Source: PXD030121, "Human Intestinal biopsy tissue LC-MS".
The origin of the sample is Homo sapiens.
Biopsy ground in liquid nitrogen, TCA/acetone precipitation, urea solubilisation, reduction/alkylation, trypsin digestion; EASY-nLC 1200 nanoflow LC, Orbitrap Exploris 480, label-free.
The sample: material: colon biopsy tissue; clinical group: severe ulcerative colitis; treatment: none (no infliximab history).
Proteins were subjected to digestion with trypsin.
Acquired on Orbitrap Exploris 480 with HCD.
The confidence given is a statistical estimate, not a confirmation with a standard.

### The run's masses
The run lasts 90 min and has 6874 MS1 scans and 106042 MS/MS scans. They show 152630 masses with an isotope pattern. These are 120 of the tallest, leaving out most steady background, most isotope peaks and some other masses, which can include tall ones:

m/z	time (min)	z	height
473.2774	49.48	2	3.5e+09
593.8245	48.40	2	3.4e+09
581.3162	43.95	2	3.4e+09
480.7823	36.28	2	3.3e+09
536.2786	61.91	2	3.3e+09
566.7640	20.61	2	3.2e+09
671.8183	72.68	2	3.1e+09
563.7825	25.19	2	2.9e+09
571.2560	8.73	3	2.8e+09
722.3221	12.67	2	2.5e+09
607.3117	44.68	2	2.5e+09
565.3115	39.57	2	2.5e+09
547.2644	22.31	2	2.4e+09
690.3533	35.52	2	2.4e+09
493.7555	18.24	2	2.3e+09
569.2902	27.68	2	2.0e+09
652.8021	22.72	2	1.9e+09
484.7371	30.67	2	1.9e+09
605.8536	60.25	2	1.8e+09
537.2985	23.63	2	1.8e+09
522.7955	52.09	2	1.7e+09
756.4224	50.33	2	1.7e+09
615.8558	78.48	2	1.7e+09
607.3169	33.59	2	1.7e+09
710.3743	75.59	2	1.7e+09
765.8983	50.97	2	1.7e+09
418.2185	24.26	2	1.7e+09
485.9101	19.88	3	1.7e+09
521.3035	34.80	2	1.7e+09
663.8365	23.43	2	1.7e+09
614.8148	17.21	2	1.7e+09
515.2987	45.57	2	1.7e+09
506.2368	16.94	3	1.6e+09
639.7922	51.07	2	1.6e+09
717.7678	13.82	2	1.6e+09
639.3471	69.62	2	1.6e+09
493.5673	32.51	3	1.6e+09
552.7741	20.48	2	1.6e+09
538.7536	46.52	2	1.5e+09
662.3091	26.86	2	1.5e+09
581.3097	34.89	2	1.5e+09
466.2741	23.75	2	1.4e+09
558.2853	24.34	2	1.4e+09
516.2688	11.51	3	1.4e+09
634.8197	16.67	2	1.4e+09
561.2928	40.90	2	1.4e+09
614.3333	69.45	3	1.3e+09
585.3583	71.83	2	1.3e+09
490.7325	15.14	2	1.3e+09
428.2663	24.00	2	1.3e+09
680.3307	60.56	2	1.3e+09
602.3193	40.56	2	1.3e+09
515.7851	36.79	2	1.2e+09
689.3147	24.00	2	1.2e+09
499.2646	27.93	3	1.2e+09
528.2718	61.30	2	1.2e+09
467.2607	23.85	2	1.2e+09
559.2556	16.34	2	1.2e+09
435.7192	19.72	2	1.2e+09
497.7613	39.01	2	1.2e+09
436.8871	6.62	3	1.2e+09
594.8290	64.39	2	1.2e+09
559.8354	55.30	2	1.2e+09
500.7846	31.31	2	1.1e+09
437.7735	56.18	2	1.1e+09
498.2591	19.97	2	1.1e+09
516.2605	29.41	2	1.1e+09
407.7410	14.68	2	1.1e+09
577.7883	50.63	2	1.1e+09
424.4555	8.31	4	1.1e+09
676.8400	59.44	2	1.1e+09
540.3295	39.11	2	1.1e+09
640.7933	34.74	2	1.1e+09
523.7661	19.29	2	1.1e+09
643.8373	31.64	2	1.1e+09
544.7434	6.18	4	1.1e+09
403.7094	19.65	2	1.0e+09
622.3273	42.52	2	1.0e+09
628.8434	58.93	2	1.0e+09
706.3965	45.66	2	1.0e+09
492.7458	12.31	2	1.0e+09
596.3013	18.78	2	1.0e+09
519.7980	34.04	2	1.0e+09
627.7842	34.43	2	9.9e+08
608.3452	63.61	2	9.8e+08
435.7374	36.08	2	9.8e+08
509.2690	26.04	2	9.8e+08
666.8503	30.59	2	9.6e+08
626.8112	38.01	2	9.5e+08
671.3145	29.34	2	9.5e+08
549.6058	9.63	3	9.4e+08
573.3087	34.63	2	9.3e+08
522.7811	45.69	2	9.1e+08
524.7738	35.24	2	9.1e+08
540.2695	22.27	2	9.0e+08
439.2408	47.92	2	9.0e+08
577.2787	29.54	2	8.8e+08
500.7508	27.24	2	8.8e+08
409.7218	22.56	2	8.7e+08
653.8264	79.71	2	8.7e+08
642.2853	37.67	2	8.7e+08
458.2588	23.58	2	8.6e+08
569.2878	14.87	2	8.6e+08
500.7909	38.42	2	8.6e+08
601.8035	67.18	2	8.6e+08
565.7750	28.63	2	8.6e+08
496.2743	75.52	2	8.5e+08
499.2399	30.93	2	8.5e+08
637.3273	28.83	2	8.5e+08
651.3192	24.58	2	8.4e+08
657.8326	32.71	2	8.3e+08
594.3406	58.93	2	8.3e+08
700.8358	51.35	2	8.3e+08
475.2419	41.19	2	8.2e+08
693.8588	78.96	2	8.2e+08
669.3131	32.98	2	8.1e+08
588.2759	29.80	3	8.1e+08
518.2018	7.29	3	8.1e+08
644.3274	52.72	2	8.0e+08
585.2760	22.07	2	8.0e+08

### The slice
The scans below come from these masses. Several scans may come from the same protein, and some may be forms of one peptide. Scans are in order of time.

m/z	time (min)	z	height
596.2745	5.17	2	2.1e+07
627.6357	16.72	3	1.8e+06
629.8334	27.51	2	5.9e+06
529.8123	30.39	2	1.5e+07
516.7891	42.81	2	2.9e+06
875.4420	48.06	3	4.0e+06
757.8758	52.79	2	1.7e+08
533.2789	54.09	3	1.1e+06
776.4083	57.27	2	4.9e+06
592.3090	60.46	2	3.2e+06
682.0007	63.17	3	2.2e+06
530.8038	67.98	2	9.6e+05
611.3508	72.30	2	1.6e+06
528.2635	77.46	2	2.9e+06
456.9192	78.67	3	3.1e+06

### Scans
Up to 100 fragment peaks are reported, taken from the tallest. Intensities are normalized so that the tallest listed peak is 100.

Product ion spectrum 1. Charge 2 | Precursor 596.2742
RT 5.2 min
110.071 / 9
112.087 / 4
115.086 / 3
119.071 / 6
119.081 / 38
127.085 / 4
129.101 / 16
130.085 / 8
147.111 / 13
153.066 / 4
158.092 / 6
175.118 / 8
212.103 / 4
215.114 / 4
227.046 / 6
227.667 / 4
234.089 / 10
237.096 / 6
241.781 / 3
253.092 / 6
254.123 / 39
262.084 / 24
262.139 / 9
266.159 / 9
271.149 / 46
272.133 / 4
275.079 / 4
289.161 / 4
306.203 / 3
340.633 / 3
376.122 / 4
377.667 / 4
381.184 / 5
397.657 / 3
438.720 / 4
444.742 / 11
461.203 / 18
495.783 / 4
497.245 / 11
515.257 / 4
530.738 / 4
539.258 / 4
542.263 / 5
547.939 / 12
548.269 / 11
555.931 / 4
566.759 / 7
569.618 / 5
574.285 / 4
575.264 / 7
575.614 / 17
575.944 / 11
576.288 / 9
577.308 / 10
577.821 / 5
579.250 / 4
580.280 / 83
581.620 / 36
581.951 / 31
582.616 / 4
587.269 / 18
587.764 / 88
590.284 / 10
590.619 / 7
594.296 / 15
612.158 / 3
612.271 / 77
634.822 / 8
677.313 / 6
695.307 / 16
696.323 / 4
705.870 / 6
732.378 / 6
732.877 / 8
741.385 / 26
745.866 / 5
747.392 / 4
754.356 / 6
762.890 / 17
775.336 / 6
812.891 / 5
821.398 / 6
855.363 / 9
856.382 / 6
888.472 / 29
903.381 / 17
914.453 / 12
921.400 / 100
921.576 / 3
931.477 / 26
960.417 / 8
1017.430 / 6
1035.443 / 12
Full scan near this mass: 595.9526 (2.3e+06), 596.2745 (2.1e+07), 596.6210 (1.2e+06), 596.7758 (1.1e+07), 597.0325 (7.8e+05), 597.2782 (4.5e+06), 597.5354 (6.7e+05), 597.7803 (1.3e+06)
Assigned peaks:
mz,ion
175.118,y1+ +R
289.161,y3+ +GG
580.280,y5+ +YQ
695.307,y6+ +D
921.400,y8+ +PE
461.203,y8++
539.258,y9++ +R
271.149,b2+ +NR
497.245,b4+ +PE
612.271,b5+ +D
775.336,b6+ +Y
903.381,b7+ +Q
960.417,b8+ +G
1017.430,b9+ +G
158.092,y1-NH3+
215.114,y2-NH3+
272.133,y3-NH3+
530.738,y9-NH3++
254.123,b2-NH3+
587.269,parent-H2O++
587.764,parent-NH3++
112.087,immonium R-NH3
Rank 1: NRPEDYQGGR (prob. 99%)
Protein: Protein disulfide-isomerase A6 (PDIA6, Q15084)

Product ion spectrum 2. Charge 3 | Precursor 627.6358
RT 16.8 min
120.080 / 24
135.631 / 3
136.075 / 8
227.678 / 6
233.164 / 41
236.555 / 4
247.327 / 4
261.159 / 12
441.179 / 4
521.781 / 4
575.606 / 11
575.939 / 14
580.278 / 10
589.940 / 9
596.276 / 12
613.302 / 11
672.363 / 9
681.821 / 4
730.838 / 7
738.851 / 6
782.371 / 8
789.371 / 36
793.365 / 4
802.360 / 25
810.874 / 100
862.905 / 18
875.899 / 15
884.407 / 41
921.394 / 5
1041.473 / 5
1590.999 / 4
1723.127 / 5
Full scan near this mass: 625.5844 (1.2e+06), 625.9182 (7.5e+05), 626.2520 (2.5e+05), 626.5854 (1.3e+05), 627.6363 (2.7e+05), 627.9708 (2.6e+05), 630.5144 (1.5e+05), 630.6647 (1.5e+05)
Assigned peaks:
mz,ion
580.278,y5+
921.394,y8+ +PED
596.276,y10++ +NR
681.821,y11++ +K(+43.01)
738.851,y12++ +N
782.371,y13++ +S
810.874,y14++ +G
884.407,y15++ +F
589.940,y15+++
261.159,b2+ +IF
802.360,y14-NH3++
875.899,y15-NH3++
233.164,a2+
120.080,immonium F
136.075,immonium Y
Rank 1: IFGSNK(+43.01)NRPEDYQGGR (prob. 90%)
Protein: Protein disulfide-isomerase A6 (PDIA6, Q15084)

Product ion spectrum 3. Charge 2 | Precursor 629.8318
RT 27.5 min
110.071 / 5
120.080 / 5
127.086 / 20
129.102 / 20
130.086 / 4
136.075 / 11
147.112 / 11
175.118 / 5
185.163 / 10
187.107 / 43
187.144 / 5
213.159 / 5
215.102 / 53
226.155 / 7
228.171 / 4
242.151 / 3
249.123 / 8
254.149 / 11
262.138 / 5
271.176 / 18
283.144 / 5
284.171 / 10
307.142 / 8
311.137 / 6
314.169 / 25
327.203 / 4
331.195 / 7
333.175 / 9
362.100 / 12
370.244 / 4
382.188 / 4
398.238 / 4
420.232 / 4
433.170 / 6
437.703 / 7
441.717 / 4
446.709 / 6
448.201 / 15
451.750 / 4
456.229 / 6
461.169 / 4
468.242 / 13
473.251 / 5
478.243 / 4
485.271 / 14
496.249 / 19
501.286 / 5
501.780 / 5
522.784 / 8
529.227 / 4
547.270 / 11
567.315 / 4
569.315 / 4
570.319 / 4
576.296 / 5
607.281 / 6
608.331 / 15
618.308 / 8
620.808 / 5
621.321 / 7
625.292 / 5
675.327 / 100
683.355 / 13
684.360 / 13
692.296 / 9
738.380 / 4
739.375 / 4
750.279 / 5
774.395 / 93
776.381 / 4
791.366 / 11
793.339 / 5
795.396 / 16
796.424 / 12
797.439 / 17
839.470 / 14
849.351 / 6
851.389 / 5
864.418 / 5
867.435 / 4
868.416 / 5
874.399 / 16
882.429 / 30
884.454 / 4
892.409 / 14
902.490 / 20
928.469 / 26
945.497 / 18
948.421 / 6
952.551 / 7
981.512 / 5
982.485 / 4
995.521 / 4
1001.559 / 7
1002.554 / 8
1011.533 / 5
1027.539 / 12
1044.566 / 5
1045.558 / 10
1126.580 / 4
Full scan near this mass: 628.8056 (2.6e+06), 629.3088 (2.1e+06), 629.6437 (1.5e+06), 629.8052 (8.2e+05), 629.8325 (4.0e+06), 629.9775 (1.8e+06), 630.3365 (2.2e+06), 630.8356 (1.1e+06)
Assigned peaks:
mz,ion
147.112,y1+ +K
262.138,y2+ +D
333.175,y3+ +A
448.201,y4+ +D
547.270,y5+ +V
618.308,y6+ +A
675.327,y7+ +G
774.395,y8+ +V
945.497,y9+ +K(+43.01)
473.251,y9++
1044.566,y10+ +V
522.784,y10++
215.102,b2+ +DV
314.169,b3+ +V
485.271,b4+ +K(+43.01)
129.102,y1-H2O+
130.086,y1-NH3+
928.469,y9-NH3+
1027.539,y10-NH3+
468.242,b4-NH3+
567.315,b5-NH3+
187.107,a2+
621.321,parent-NH3++
271.176,internal VK(+43.01)
327.203,internal VGAV
370.244,internal VVK(+43.01)
Rank 1: DVVK(+43.01)VGAVDADK (prob. 90%)
Protein: Protein disulfide-isomerase A6 (PDIA6, Q15084)

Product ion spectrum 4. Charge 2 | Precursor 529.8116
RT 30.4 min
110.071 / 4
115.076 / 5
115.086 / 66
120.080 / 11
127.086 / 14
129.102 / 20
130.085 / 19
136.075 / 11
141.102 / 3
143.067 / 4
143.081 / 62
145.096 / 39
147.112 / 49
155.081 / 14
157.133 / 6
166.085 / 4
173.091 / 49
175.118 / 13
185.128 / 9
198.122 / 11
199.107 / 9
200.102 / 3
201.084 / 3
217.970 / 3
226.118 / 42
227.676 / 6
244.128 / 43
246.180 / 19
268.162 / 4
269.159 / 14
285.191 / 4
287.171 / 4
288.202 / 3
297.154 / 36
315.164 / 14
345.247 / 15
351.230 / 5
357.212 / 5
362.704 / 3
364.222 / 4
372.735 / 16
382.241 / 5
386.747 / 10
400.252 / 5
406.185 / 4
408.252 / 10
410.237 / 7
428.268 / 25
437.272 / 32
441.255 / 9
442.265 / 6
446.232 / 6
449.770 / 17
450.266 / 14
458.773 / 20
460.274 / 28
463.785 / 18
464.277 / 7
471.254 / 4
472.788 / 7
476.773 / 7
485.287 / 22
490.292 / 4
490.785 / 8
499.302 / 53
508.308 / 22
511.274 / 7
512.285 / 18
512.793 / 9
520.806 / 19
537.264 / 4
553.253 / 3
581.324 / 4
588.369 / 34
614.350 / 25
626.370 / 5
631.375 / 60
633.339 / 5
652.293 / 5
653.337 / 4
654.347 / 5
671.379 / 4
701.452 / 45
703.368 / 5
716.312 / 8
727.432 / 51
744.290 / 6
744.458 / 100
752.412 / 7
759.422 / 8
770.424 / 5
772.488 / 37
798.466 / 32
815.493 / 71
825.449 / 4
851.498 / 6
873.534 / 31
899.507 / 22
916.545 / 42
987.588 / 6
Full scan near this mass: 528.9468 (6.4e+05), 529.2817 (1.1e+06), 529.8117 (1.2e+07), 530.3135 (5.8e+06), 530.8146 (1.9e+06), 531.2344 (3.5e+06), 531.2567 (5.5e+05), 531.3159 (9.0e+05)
Assigned peaks:
mz,ion
147.112,y1+ +K
246.180,y2+ +V
345.247,y3+ +V
460.274,y4+ +D
631.375,y5+ +K(+43.01)
744.458,y6+ +L
372.735,y6++
815.493,y7+ +A
408.252,y7++
916.545,y8+ +T
458.773,y8++
987.588,y9+ +A
143.081,b2+ +AA
244.128,b3+ +T
315.164,b4+ +A
129.102,y1-H2O+
130.085,y1-NH3+
442.265,y4-H2O+
614.350,y5-NH3+
727.432,y6-NH3+
364.222,y6-NH3++
798.466,y7-NH3+
899.507,y8-NH3+
449.770,y8-H2O++
450.266,y8-NH3++
485.287,y9-H2O++
226.118,b3-H2O+
297.154,b4-H2O+
410.237,b5-H2O+
115.086,a2+
287.171,a4+
520.806,parent-H2O++
145.096,internal AT-CO
155.081,internal AT-H2O
157.133,internal AL-CO
173.091,internal AT
185.128,internal AL
285.191,internal LK(+43.01)
357.212,internal ATAL
471.254,internal ALK(+43.01)D
Rank 1: AATALK(+43.01)DVVK (prob. 90%)
Protein: Protein disulfide-isomerase A6 (PDIA6, Q15084)

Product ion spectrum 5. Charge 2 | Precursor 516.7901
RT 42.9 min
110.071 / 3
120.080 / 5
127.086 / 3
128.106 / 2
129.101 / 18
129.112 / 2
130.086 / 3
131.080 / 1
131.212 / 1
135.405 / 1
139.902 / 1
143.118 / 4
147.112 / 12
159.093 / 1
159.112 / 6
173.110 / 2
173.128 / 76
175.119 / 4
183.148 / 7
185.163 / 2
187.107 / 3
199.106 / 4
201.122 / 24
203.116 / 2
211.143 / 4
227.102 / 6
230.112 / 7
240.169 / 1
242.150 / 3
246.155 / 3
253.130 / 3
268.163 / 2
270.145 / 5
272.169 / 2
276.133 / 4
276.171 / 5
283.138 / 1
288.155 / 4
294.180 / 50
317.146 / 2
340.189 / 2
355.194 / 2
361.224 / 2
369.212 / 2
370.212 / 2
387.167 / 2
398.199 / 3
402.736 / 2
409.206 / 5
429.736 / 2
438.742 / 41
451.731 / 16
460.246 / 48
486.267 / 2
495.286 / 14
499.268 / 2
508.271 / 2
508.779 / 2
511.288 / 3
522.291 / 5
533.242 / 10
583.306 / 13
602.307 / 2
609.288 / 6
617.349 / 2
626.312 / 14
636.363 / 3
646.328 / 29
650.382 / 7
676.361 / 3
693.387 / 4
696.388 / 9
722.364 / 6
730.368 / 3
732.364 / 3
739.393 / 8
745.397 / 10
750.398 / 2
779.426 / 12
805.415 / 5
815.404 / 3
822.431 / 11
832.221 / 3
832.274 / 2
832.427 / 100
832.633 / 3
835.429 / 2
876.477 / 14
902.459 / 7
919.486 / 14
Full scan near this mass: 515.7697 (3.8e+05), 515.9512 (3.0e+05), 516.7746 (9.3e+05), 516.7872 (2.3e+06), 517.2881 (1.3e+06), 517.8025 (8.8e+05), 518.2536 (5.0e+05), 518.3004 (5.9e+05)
Assigned peaks:
mz,ion
147.112,y1+ +K
294.180,y2+ +F
409.206,y3+ +D
522.291,y4+ +L
693.387,y5+ +K(+43.01)
822.431,y6+ +E
919.486,y7+ +P
460.246,y7++
211.143,b2+ +LP
340.189,b3+ +E
511.288,b4+ +K(+43.01)
739.393,b6+ +LD
129.101,y1-H2O+
130.086,y1-NH3+
276.171,y2-H2O+
676.361,y5-NH3+
902.459,y7-NH3+
451.731,y7-NH3++
722.364,b6-NH3+
183.148,a2+
508.271,parent-NH3++
398.199,internal PEK(+43.01)
626.312,internal PEK(+43.01)LD
120.080,immonium F
Rank 1: LPEK(+43.01)LDFK (prob. 90%)
Protein: Quinone oxidoreductase (CRYZ, Q08257)

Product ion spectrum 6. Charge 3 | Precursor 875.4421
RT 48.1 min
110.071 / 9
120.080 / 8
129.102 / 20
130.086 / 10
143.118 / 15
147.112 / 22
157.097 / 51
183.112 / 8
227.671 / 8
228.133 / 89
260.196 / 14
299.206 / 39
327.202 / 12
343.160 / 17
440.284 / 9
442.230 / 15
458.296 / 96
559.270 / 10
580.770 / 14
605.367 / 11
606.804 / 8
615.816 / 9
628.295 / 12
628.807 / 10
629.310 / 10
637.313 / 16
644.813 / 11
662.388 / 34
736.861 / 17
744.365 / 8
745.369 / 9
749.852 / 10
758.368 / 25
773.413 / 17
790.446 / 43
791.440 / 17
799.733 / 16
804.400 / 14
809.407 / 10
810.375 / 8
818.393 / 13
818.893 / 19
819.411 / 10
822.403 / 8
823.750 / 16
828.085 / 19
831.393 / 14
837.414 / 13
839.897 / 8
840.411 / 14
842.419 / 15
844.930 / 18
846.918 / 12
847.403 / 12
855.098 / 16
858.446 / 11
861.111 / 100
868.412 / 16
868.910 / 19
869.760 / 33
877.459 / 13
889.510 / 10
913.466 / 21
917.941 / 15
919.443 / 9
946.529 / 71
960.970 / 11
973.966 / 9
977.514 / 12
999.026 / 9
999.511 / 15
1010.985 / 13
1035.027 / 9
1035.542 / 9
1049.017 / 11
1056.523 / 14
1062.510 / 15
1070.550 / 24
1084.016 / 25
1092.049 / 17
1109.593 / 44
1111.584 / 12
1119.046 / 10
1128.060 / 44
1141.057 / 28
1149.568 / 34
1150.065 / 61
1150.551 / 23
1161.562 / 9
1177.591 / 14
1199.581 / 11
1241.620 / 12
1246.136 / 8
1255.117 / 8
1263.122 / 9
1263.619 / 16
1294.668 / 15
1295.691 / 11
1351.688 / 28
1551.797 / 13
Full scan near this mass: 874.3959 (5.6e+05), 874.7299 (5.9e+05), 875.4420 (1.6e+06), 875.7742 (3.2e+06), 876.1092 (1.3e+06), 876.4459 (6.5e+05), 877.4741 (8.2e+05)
Assigned peaks:
mz,ion
147.112,y1+ +K
260.196,y2+ +I
458.296,y4+ +PT
605.367,y5+ +F
662.388,y6+ +G
790.446,y7+ +Q
889.510,y8+ +V
946.529,y9+ +G
1109.593,y10+ +Y
1294.668,y12+ +GQ
1351.688,y13+ +G
1551.797,y15+ +SL
844.930,y16++ +H
913.466,y17++ +H
999.026,y18++ +K(+43.01)
1056.523,y19++ +D
1092.049,y20++ +A
1149.568,y21++ +D
799.733,y22+++ +V
1263.122,y24++ +GA
842.419,y24+++
157.097,b2+ +VG
228.133,b3+ +A
327.202,b4+ +V
442.230,b5+ +D
628.295,b7+ +AD
580.770,b11++
637.313,b12++ +L
758.368,b15++ +GGQ
839.897,b16++ +Y
868.412,b17++ +G
917.941,b18++ +V
1084.016,b21++ +QGF
130.086,y1-NH3+
440.284,y4-H2O+
773.413,y7-NH3+
1141.057,y21-NH3++
628.807,b12-NH3++
749.852,b15-NH3++
831.393,b16-NH3++
129.102,a2+
299.206,a4+
869.760,parent-NH3+++
343.160,internal GAVD
110.071,immonium H
120.080,immonium F
629.310,b12-NH3++ isotope
868.910,b17++ isotope
1150.065,y21++ isotope
1263.619,y24++ isotope
Rank 1: VGAVDADK(+43.01)HHSLGGQYGVQGFPTIK (prob. 90%)
Protein: Protein disulfide-isomerase A6 (PDIA6, Q15084)

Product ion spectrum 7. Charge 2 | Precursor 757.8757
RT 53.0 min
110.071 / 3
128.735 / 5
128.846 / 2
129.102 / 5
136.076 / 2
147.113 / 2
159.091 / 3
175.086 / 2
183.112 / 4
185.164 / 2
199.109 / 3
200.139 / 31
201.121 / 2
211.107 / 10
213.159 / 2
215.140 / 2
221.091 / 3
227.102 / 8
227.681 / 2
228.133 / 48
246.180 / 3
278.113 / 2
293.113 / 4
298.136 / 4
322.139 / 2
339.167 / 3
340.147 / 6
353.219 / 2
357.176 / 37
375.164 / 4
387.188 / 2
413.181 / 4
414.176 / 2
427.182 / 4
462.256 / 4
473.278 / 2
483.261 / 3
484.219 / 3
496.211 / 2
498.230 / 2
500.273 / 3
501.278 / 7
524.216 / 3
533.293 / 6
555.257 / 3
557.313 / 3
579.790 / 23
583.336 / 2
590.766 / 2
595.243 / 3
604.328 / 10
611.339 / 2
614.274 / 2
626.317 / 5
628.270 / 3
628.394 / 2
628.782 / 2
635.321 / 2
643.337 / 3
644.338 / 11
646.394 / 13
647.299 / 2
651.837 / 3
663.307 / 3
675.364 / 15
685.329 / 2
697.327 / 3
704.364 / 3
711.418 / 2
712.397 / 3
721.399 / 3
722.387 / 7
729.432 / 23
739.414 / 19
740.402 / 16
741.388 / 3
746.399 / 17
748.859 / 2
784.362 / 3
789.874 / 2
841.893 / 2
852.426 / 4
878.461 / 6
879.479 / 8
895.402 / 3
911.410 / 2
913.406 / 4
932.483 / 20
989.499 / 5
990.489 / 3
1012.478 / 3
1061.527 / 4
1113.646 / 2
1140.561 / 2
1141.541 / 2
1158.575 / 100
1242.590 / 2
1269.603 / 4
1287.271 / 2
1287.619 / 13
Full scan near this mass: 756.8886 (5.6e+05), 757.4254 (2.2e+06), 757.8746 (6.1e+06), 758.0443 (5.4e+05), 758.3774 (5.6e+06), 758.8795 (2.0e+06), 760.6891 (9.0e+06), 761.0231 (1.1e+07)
Assigned peaks:
mz,ion
147.113,y1+ +K
246.180,y2+ +V
462.256,y4+ +SE
533.293,y5+ +A
604.328,y6+ +A
675.364,y7+ +A
746.399,y8+ +A
932.483,y9+ +W
1061.527,y10+ +E
1158.575,y11+ +P
579.790,y11++
1287.619,y12+ +E
228.133,b2+ +NL
357.176,b3+ +E
911.410,b8+
129.102,y1-H2O+
1140.561,y11-H2O+
1141.541,y11-NH3+
1269.603,y12-H2O+
211.107,b2-NH3+
339.167,b3-H2O+
340.147,b3-NH3+
200.139,a2+
748.859,parent-H2O++
199.109,internal EP-CO
227.102,internal EP
387.188,internal ASEV
413.181,internal PEW
484.219,internal PEWA
555.257,internal PEWAA
159.091,immonium W
Rank 1: NLEPEWAAAASEVK (prob. 99%)
Protein: Protein disulfide-isomerase A6 (PDIA6, Q15084)

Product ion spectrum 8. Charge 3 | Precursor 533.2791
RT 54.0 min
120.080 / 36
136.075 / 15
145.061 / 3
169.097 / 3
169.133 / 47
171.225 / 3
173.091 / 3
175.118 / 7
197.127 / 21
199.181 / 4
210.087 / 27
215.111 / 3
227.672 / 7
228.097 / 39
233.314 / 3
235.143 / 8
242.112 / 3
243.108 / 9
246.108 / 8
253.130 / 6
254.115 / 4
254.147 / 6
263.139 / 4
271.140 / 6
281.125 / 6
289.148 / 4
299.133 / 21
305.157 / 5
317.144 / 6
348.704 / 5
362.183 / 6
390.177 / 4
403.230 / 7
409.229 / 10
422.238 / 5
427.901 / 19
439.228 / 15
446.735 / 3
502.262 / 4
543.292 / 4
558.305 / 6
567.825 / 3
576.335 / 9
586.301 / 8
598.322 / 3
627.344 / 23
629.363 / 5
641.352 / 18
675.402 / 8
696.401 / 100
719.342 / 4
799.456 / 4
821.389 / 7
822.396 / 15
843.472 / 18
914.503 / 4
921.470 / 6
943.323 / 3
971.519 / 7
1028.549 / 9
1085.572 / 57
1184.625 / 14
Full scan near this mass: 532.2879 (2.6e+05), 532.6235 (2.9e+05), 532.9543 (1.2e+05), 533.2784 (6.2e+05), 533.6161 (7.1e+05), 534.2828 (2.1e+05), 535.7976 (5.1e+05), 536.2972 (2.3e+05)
Assigned peaks:
mz,ion
175.118,y1+ +R
403.230,y3+ +VE
696.401,y6+ +PT(-18.01)I
348.704,y6++
843.472,y7+ +F
422.238,y7++
914.503,y8+ +A
971.519,y9+ +G
1028.549,y10+ +G
1085.572,y11+ +G
543.292,y11++
1184.625,y12+ +V
641.352,y13++ +P
145.061,b2+ +GS
246.108,b3+ +T
317.144,b4+ +A
228.097,b3-H2O+
299.133,b4-H2O+
289.148,a4+
169.097,internal AP
169.133,internal PV-CO
173.091,internal TA
197.127,internal PV
243.108,internal GGGA
254.147,internal PVG
271.140,internal VGGG
439.228,internal PVGGGA
120.080,immonium F
Rank 1: GSTAPVGGGAFPT(-18.01)IVER (prob. 85%)
Protein: Protein disulfide-isomerase A6 (PDIA6, Q15084)

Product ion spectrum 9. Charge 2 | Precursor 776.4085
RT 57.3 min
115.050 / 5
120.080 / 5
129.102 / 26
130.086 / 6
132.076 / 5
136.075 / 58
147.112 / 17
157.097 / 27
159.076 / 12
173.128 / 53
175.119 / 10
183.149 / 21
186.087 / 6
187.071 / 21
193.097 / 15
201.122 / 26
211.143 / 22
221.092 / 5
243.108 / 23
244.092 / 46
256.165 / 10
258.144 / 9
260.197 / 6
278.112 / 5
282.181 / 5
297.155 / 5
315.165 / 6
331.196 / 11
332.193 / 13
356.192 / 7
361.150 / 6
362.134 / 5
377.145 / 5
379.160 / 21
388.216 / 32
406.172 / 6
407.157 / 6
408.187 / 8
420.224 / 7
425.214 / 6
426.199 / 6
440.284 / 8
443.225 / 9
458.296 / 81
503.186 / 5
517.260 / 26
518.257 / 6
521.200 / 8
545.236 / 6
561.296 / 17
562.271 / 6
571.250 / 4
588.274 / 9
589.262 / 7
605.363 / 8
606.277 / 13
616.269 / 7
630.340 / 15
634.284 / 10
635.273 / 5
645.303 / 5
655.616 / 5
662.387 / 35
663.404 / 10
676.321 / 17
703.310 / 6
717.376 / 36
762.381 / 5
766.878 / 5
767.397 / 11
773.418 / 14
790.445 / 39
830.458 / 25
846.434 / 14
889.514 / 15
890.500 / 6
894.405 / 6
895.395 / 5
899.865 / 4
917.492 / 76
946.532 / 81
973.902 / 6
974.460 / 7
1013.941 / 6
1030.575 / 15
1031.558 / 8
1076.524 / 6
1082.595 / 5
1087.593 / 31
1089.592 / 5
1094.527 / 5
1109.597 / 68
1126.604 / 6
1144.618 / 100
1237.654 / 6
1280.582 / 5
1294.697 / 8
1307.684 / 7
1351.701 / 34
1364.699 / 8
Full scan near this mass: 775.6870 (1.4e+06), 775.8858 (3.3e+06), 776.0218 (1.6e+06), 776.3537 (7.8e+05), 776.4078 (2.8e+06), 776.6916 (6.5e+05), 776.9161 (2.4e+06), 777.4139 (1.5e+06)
Against scan 6, the neutral mass is about 1072.50 Da lighter. Shared peaks include that scan's y4+, y5+, y6+, y7+, y8+, y9+, y10+ and y13+.
Assigned peaks:
mz,ion
147.112,y1+ +K
260.197,y2+ +I
458.296,y4+ +PT
605.363,y5+ +F
662.387,y6+ +G
790.445,y7+ +Q
889.514,y8+ +V
946.532,y9+ +G
1109.597,y10+ +Y
1237.654,y11+ +Q
1351.701,y13+ +GG
201.122,b2+ +SL
258.144,b3+ +G
315.165,b4+ +G
443.225,b5+ +Q
762.381,b8+ +YGV
1094.527,b11+ +QGF
129.102,y1-H2O+
130.086,y1-NH3+
440.284,y4-H2O+
773.418,y7-NH3+
297.155,b4-H2O+
425.214,b5-H2O+
426.199,b5-NH3+
588.274,b6-H2O+
589.262,b6-NH3+
645.303,b7-H2O+
1076.524,b11-H2O+
173.128,a2+
767.397,parent-H2O++
115.050,internal GG
157.097,internal GV
186.087,internal GQ
193.097,internal YG-CO
221.092,internal YG
243.108,internal GGQ
356.192,internal LGGQ
406.172,internal GGQY
120.080,immonium F
136.075,immonium Y
Rank 1: SLGGQYGVQGFPTIK (prob. 99%)
Protein: Protein disulfide-isomerase A6 (PDIA6, Q15084)

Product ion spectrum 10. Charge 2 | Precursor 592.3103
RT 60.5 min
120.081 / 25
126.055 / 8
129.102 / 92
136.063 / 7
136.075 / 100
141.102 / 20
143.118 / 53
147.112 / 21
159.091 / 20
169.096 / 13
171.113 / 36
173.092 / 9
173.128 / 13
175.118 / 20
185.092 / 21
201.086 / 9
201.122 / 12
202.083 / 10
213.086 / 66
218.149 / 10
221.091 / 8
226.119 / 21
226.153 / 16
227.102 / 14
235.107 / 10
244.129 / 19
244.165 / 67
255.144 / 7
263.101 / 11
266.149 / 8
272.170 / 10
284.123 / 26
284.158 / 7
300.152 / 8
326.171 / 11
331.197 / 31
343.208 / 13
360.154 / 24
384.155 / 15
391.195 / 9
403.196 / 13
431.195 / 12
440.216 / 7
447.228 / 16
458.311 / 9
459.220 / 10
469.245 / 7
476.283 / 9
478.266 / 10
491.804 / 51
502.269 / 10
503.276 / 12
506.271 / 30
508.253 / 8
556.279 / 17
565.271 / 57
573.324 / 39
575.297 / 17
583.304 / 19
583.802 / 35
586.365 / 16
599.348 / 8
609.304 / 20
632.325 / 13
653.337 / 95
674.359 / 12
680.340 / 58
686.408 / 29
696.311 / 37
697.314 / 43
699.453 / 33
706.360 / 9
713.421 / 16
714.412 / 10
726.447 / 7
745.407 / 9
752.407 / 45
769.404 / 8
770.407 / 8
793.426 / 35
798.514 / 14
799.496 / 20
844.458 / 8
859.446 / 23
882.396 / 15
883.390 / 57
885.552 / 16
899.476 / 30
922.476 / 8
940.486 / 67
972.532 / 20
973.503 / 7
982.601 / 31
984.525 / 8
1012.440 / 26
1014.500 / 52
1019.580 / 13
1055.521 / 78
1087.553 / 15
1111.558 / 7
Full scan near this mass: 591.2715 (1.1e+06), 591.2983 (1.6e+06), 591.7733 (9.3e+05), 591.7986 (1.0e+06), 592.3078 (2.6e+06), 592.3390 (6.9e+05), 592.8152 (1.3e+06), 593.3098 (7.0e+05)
Assigned peaks:
mz,ion
147.112,y1+ +K
244.165,y2+ +P
331.197,y3+ +S
478.266,y4+ +F
609.304,y5+ +M
680.340,y6+ +A
793.426,y7+ +L
940.486,y8+ +F
1055.521,y9+ +D
244.129,b2+ +KD
391.195,b3+ +F
706.360,b6+ +LAM
129.102,y1-H2O+
226.153,y2-H2O+
922.476,y8-H2O+
226.119,b2-H2O+
227.102,b2-NH3+
583.304,parent-H2O++
583.802,parent-NH3++
120.081,immonium F
Rank 1: KDFLAMFSPK (prob. 99%)
Protein: Leupaxin (LPXN, O60711)
Likely also present: APDFVFYAPR, 2+, precursor 591.80. Ions: b2+ 169.096, y1+ 175.118, y2+ 272.170, b3+ 284.123, y3+ 343.208, y4+ 506.271, y5+ 653.337, y6+ 752.407, y7+ 899.476, y8+ 1014.500, y9+ 1111.558

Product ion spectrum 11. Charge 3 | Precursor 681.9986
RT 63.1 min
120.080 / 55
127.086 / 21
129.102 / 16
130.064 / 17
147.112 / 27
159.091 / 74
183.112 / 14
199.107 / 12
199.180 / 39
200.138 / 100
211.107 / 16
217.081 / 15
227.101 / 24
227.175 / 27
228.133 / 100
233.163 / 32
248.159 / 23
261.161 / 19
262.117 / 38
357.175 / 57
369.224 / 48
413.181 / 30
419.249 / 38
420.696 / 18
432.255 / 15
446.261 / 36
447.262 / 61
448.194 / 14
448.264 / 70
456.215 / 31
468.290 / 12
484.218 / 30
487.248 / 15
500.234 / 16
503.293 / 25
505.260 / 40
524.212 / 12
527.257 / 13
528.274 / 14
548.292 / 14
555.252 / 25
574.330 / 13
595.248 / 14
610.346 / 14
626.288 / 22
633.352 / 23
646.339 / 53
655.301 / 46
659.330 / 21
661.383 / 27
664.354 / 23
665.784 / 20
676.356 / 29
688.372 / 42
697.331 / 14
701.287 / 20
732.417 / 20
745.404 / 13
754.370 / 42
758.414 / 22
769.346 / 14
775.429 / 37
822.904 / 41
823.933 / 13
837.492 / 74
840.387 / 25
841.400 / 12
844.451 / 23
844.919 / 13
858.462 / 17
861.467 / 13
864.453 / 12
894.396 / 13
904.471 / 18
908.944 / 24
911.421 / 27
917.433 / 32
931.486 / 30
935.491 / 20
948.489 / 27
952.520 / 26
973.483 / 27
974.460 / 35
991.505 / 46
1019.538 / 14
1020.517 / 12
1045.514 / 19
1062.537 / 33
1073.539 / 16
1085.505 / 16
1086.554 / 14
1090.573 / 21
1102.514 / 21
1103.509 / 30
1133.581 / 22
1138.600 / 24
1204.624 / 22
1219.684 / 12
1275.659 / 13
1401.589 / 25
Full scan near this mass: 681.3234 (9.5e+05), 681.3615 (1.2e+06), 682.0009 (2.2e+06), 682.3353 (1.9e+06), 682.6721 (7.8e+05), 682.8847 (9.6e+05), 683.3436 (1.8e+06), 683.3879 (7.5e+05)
Relative to scan 7, this peptide measures about 529.24 Da heavier. The peaks in common include scan 7's b2+, b3+, b8+ and y1+. Shifted by that mass: scan 7's y2+ to 775.429 (y6+ here), y4+ to 991.505 (y8+ here), y5+ to 1062.537 (y9+ here), y6+ to 1133.581 (y10+ here), y7+ to 1204.624 (y11+ here).
Assigned peaks:
mz,ion
147.112,y1+ +K
248.159,y2+ +T
505.260,y4+ +EQ
676.356,y5+ +K(+43.01)
775.429,y6+ +V
904.471,y7+ +E
991.505,y8+ +S
1062.537,y9+ +A
1133.581,y10+ +A
1204.624,y11+ +A
1275.659,y12+ +A
908.944,y16++
228.133,b2+ +NL
357.175,b3+ +E
769.346,b6+ +PEW
840.387,b7+ +A
911.421,b8+ +A
129.102,y1-H2O+
487.248,y4-H2O+
659.330,y5-NH3+
758.414,y6-NH3+
973.483,y8-H2O+
974.460,y8-NH3+
1045.514,y9-NH3+
211.107,b2-NH3+
894.396,b8-NH3+
200.138,a2+
413.181,internal PEW
484.218,internal PEWA
528.274,internal VK(+43.01)EQ
555.252,internal PEWAA
626.288,internal PEWAAA
159.091,immonium W
Rank 1: NLEPEWAAAASEVK(+43.01)EQTK (prob. 90%)
Protein: Protein disulfide-isomerase A6 (PDIA6, Q15084)

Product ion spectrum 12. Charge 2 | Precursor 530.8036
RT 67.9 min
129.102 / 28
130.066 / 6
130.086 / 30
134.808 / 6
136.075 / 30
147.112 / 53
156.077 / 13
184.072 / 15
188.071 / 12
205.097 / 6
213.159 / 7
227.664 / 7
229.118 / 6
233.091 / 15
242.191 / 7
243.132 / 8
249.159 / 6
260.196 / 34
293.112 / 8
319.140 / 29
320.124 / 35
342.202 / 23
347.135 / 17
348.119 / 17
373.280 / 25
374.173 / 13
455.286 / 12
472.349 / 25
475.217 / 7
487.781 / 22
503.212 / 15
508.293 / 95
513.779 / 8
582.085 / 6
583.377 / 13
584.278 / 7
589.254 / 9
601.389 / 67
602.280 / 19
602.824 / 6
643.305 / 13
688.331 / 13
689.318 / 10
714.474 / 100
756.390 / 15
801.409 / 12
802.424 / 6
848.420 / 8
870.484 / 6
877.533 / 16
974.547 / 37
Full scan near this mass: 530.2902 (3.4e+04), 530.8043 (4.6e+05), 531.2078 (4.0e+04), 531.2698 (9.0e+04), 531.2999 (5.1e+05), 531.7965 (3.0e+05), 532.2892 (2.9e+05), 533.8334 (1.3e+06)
Assigned peaks:
mz,ion
147.112,y1+ +K
260.196,y2+ +L
373.280,y3+ +L
472.349,y4+ +V
601.389,y5+ +E
714.474,y6+ +L
877.533,y7+ +Y
184.072,b2+ +NS(-18.01)
347.135,b3+ +Y
589.254,b5+ +LE
688.331,b6+ +V
801.409,b7+ +L
129.102,y1-H2O+
130.086,y1-NH3+
583.377,y5-H2O+
156.077,a2+
319.140,a3+
205.097,internal S(-18.01)Y-CO
213.159,internal VL
229.118,internal EV
233.091,internal S(-18.01)Y
243.132,internal LE
342.202,internal LEV
455.286,internal LEVL
475.217,internal S(-18.01)YLE
136.075,immonium Y
Rank 1: NS(-18.01)YLEVLLK (prob. 90%)
Protein: Protein disulfide-isomerase A6 (PDIA6, Q15084)

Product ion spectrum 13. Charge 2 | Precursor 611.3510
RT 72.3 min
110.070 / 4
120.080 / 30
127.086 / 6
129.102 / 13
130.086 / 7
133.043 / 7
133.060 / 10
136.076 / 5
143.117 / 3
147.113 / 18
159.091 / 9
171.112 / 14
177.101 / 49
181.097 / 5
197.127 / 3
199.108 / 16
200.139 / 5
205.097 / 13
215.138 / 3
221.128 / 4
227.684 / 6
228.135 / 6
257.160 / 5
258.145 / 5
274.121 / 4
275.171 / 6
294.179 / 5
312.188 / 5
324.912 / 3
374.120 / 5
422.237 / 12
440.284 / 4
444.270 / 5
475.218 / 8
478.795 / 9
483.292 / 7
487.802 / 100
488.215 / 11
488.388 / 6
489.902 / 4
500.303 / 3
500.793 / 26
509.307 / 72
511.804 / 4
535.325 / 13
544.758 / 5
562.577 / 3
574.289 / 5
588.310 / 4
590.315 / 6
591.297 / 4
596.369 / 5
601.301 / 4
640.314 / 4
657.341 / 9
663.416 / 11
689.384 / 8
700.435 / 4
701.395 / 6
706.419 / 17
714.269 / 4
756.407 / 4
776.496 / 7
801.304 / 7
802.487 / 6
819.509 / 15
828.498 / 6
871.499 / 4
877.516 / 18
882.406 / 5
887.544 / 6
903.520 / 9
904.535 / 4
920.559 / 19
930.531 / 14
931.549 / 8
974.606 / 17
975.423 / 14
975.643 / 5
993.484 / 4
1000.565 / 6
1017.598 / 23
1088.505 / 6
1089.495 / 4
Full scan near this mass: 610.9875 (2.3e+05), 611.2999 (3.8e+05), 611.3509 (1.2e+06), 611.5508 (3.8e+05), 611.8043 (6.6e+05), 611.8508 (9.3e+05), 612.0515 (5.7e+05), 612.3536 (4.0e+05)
Assigned peaks:
mz,ion
147.113,y1+ +K
275.171,y2+ +Q
422.237,y3+ +F
535.325,y4+ +I
706.419,y5+ +K(+43.01)
819.509,y6+ +I
920.559,y7+ +T
1017.598,y8+ +P
509.307,y8++
205.097,b2+ +GF
129.102,y1-H2O+
130.086,y1-NH3+
257.160,y2-H2O+
258.145,y2-NH3+
802.487,y6-NH3+
903.520,y7-NH3+
1000.565,y8-NH3+
500.303,y8-H2O++
500.793,y8-NH3++
177.101,a2+
171.112,internal PT-CO
181.097,internal PT-H2O
197.127,internal TI-H2O
199.108,internal PT
215.138,internal TI
294.179,internal PTI-H2O
312.188,internal PTI
483.292,internal PTIK(+43.01)
120.080,immonium F
Rank 1: GFPTIK(+43.01)IFQK (prob. 90%)
Protein: Protein disulfide-isomerase A6 (PDIA6, Q15084)

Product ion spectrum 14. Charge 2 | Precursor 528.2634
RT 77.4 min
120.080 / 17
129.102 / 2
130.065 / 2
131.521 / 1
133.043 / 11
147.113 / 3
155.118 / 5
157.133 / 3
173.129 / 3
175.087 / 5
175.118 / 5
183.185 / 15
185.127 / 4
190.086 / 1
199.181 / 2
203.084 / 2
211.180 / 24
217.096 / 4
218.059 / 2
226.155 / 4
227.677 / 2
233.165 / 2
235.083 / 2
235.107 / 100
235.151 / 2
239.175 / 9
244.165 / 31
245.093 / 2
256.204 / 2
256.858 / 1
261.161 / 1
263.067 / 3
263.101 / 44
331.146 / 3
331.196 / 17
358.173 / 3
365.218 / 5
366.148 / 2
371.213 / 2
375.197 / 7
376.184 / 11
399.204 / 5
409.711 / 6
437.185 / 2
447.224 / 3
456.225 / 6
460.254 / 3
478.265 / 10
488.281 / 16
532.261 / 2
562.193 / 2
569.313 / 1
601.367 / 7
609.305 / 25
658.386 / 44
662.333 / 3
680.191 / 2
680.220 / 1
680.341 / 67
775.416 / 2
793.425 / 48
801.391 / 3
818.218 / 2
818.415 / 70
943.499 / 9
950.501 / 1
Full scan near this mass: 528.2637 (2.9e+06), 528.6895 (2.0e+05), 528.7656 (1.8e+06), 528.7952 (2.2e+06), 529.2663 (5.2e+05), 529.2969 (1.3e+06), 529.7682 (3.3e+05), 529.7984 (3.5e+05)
Against scan 10, the neutral mass is about 128.09 Da lighter. The peaks in common include scan 10's y1+, y2+, y3+, y4+, y5+, y6+ and y7+. Shifted by that mass: that scan's b3+ to 263.101 (b2+ here).
Assigned peaks:
mz,ion
147.113,y1+ +K
244.165,y2+ +P
331.196,y3+ +S
478.265,y4+ +F
609.305,y5+ +M
680.341,y6+ +A
793.425,y7+ +L
263.101,b2+ +DF
376.184,b3+ +L
447.224,b4+ +A
129.102,y1-H2O+
226.155,y2-H2O+
460.254,y4-H2O+
662.333,y6-H2O+
775.416,y7-H2O+
245.093,b2-H2O+
358.173,b3-H2O+
235.107,a2+
157.133,internal LA-CO
185.127,internal LA
203.084,internal AM
233.165,internal FL-CO
261.161,internal FL
366.148,internal MFS
437.185,internal AMFS
120.080,immonium F
Rank 1: DFLAMFSPK (prob. 99%)
Protein: Leupaxin (LPXN, O60711)

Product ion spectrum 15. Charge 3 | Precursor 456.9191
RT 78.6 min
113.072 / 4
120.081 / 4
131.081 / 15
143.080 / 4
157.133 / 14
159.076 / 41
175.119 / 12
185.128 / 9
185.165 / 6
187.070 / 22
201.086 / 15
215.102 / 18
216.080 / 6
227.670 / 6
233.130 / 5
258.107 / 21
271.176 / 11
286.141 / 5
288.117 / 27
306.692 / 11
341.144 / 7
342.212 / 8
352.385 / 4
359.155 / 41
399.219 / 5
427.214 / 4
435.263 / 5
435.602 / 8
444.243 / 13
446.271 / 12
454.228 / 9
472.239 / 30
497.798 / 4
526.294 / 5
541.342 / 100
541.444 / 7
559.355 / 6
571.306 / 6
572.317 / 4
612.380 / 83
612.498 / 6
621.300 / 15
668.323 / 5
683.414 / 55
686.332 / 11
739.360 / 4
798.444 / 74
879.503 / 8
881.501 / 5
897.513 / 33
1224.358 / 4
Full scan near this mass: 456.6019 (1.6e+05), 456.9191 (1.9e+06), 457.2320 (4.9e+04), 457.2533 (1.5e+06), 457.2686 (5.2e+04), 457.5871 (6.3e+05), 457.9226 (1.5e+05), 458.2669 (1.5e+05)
Assigned peaks: no assignments
Rank 1: unassigned

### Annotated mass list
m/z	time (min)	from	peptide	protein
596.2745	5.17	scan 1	NRPEDYQGGR	PDIA6
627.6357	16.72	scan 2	IFGSNK(+43.01)NRPEDYQGGR	PDIA6
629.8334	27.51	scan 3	DVVK(+43.01)VGAVDADK	PDIA6
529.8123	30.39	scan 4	AATALK(+43.01)DVVK	PDIA6
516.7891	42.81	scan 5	LPEK(+43.01)LDFK	CRYZ
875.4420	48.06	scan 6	VGAVDADK(+43.01)HHSLGGQYGVQGFPTIK	PDIA6
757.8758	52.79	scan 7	NLEPEWAAAASEVK	PDIA6
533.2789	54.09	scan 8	GSTAPVGGGAFPT(-18.01)IVER	PDIA6
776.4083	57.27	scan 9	SLGGQYGVQGFPTIK	PDIA6
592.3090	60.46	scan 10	KDFLAMFSPK	LPXN
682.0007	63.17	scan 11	NLEPEWAAAASEVK(+43.01)EQTK	PDIA6
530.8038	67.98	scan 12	NS(-18.01)YLEVLLK	PDIA6
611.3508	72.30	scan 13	GFPTIK(+43.01)IFQK	PDIA6
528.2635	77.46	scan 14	DFLAMFSPK	LPXN
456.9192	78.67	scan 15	unknown	-

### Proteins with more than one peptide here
- Scans 1, 2, 3, 4, 6, 7, 8, 9, 11, 12 and 13: 11 peptides of Protein disulfide-isomerase A6 (PDIA6, Q15084). These scans cover residues 68-118, 195-212, 236-245, 314-322 and 393-409 of its 440 residues.
- Scans 10 and 14: 2 peptides of Leupaxin (LPXN, O60711). These scans cover residues 260-269 of its 386 residues.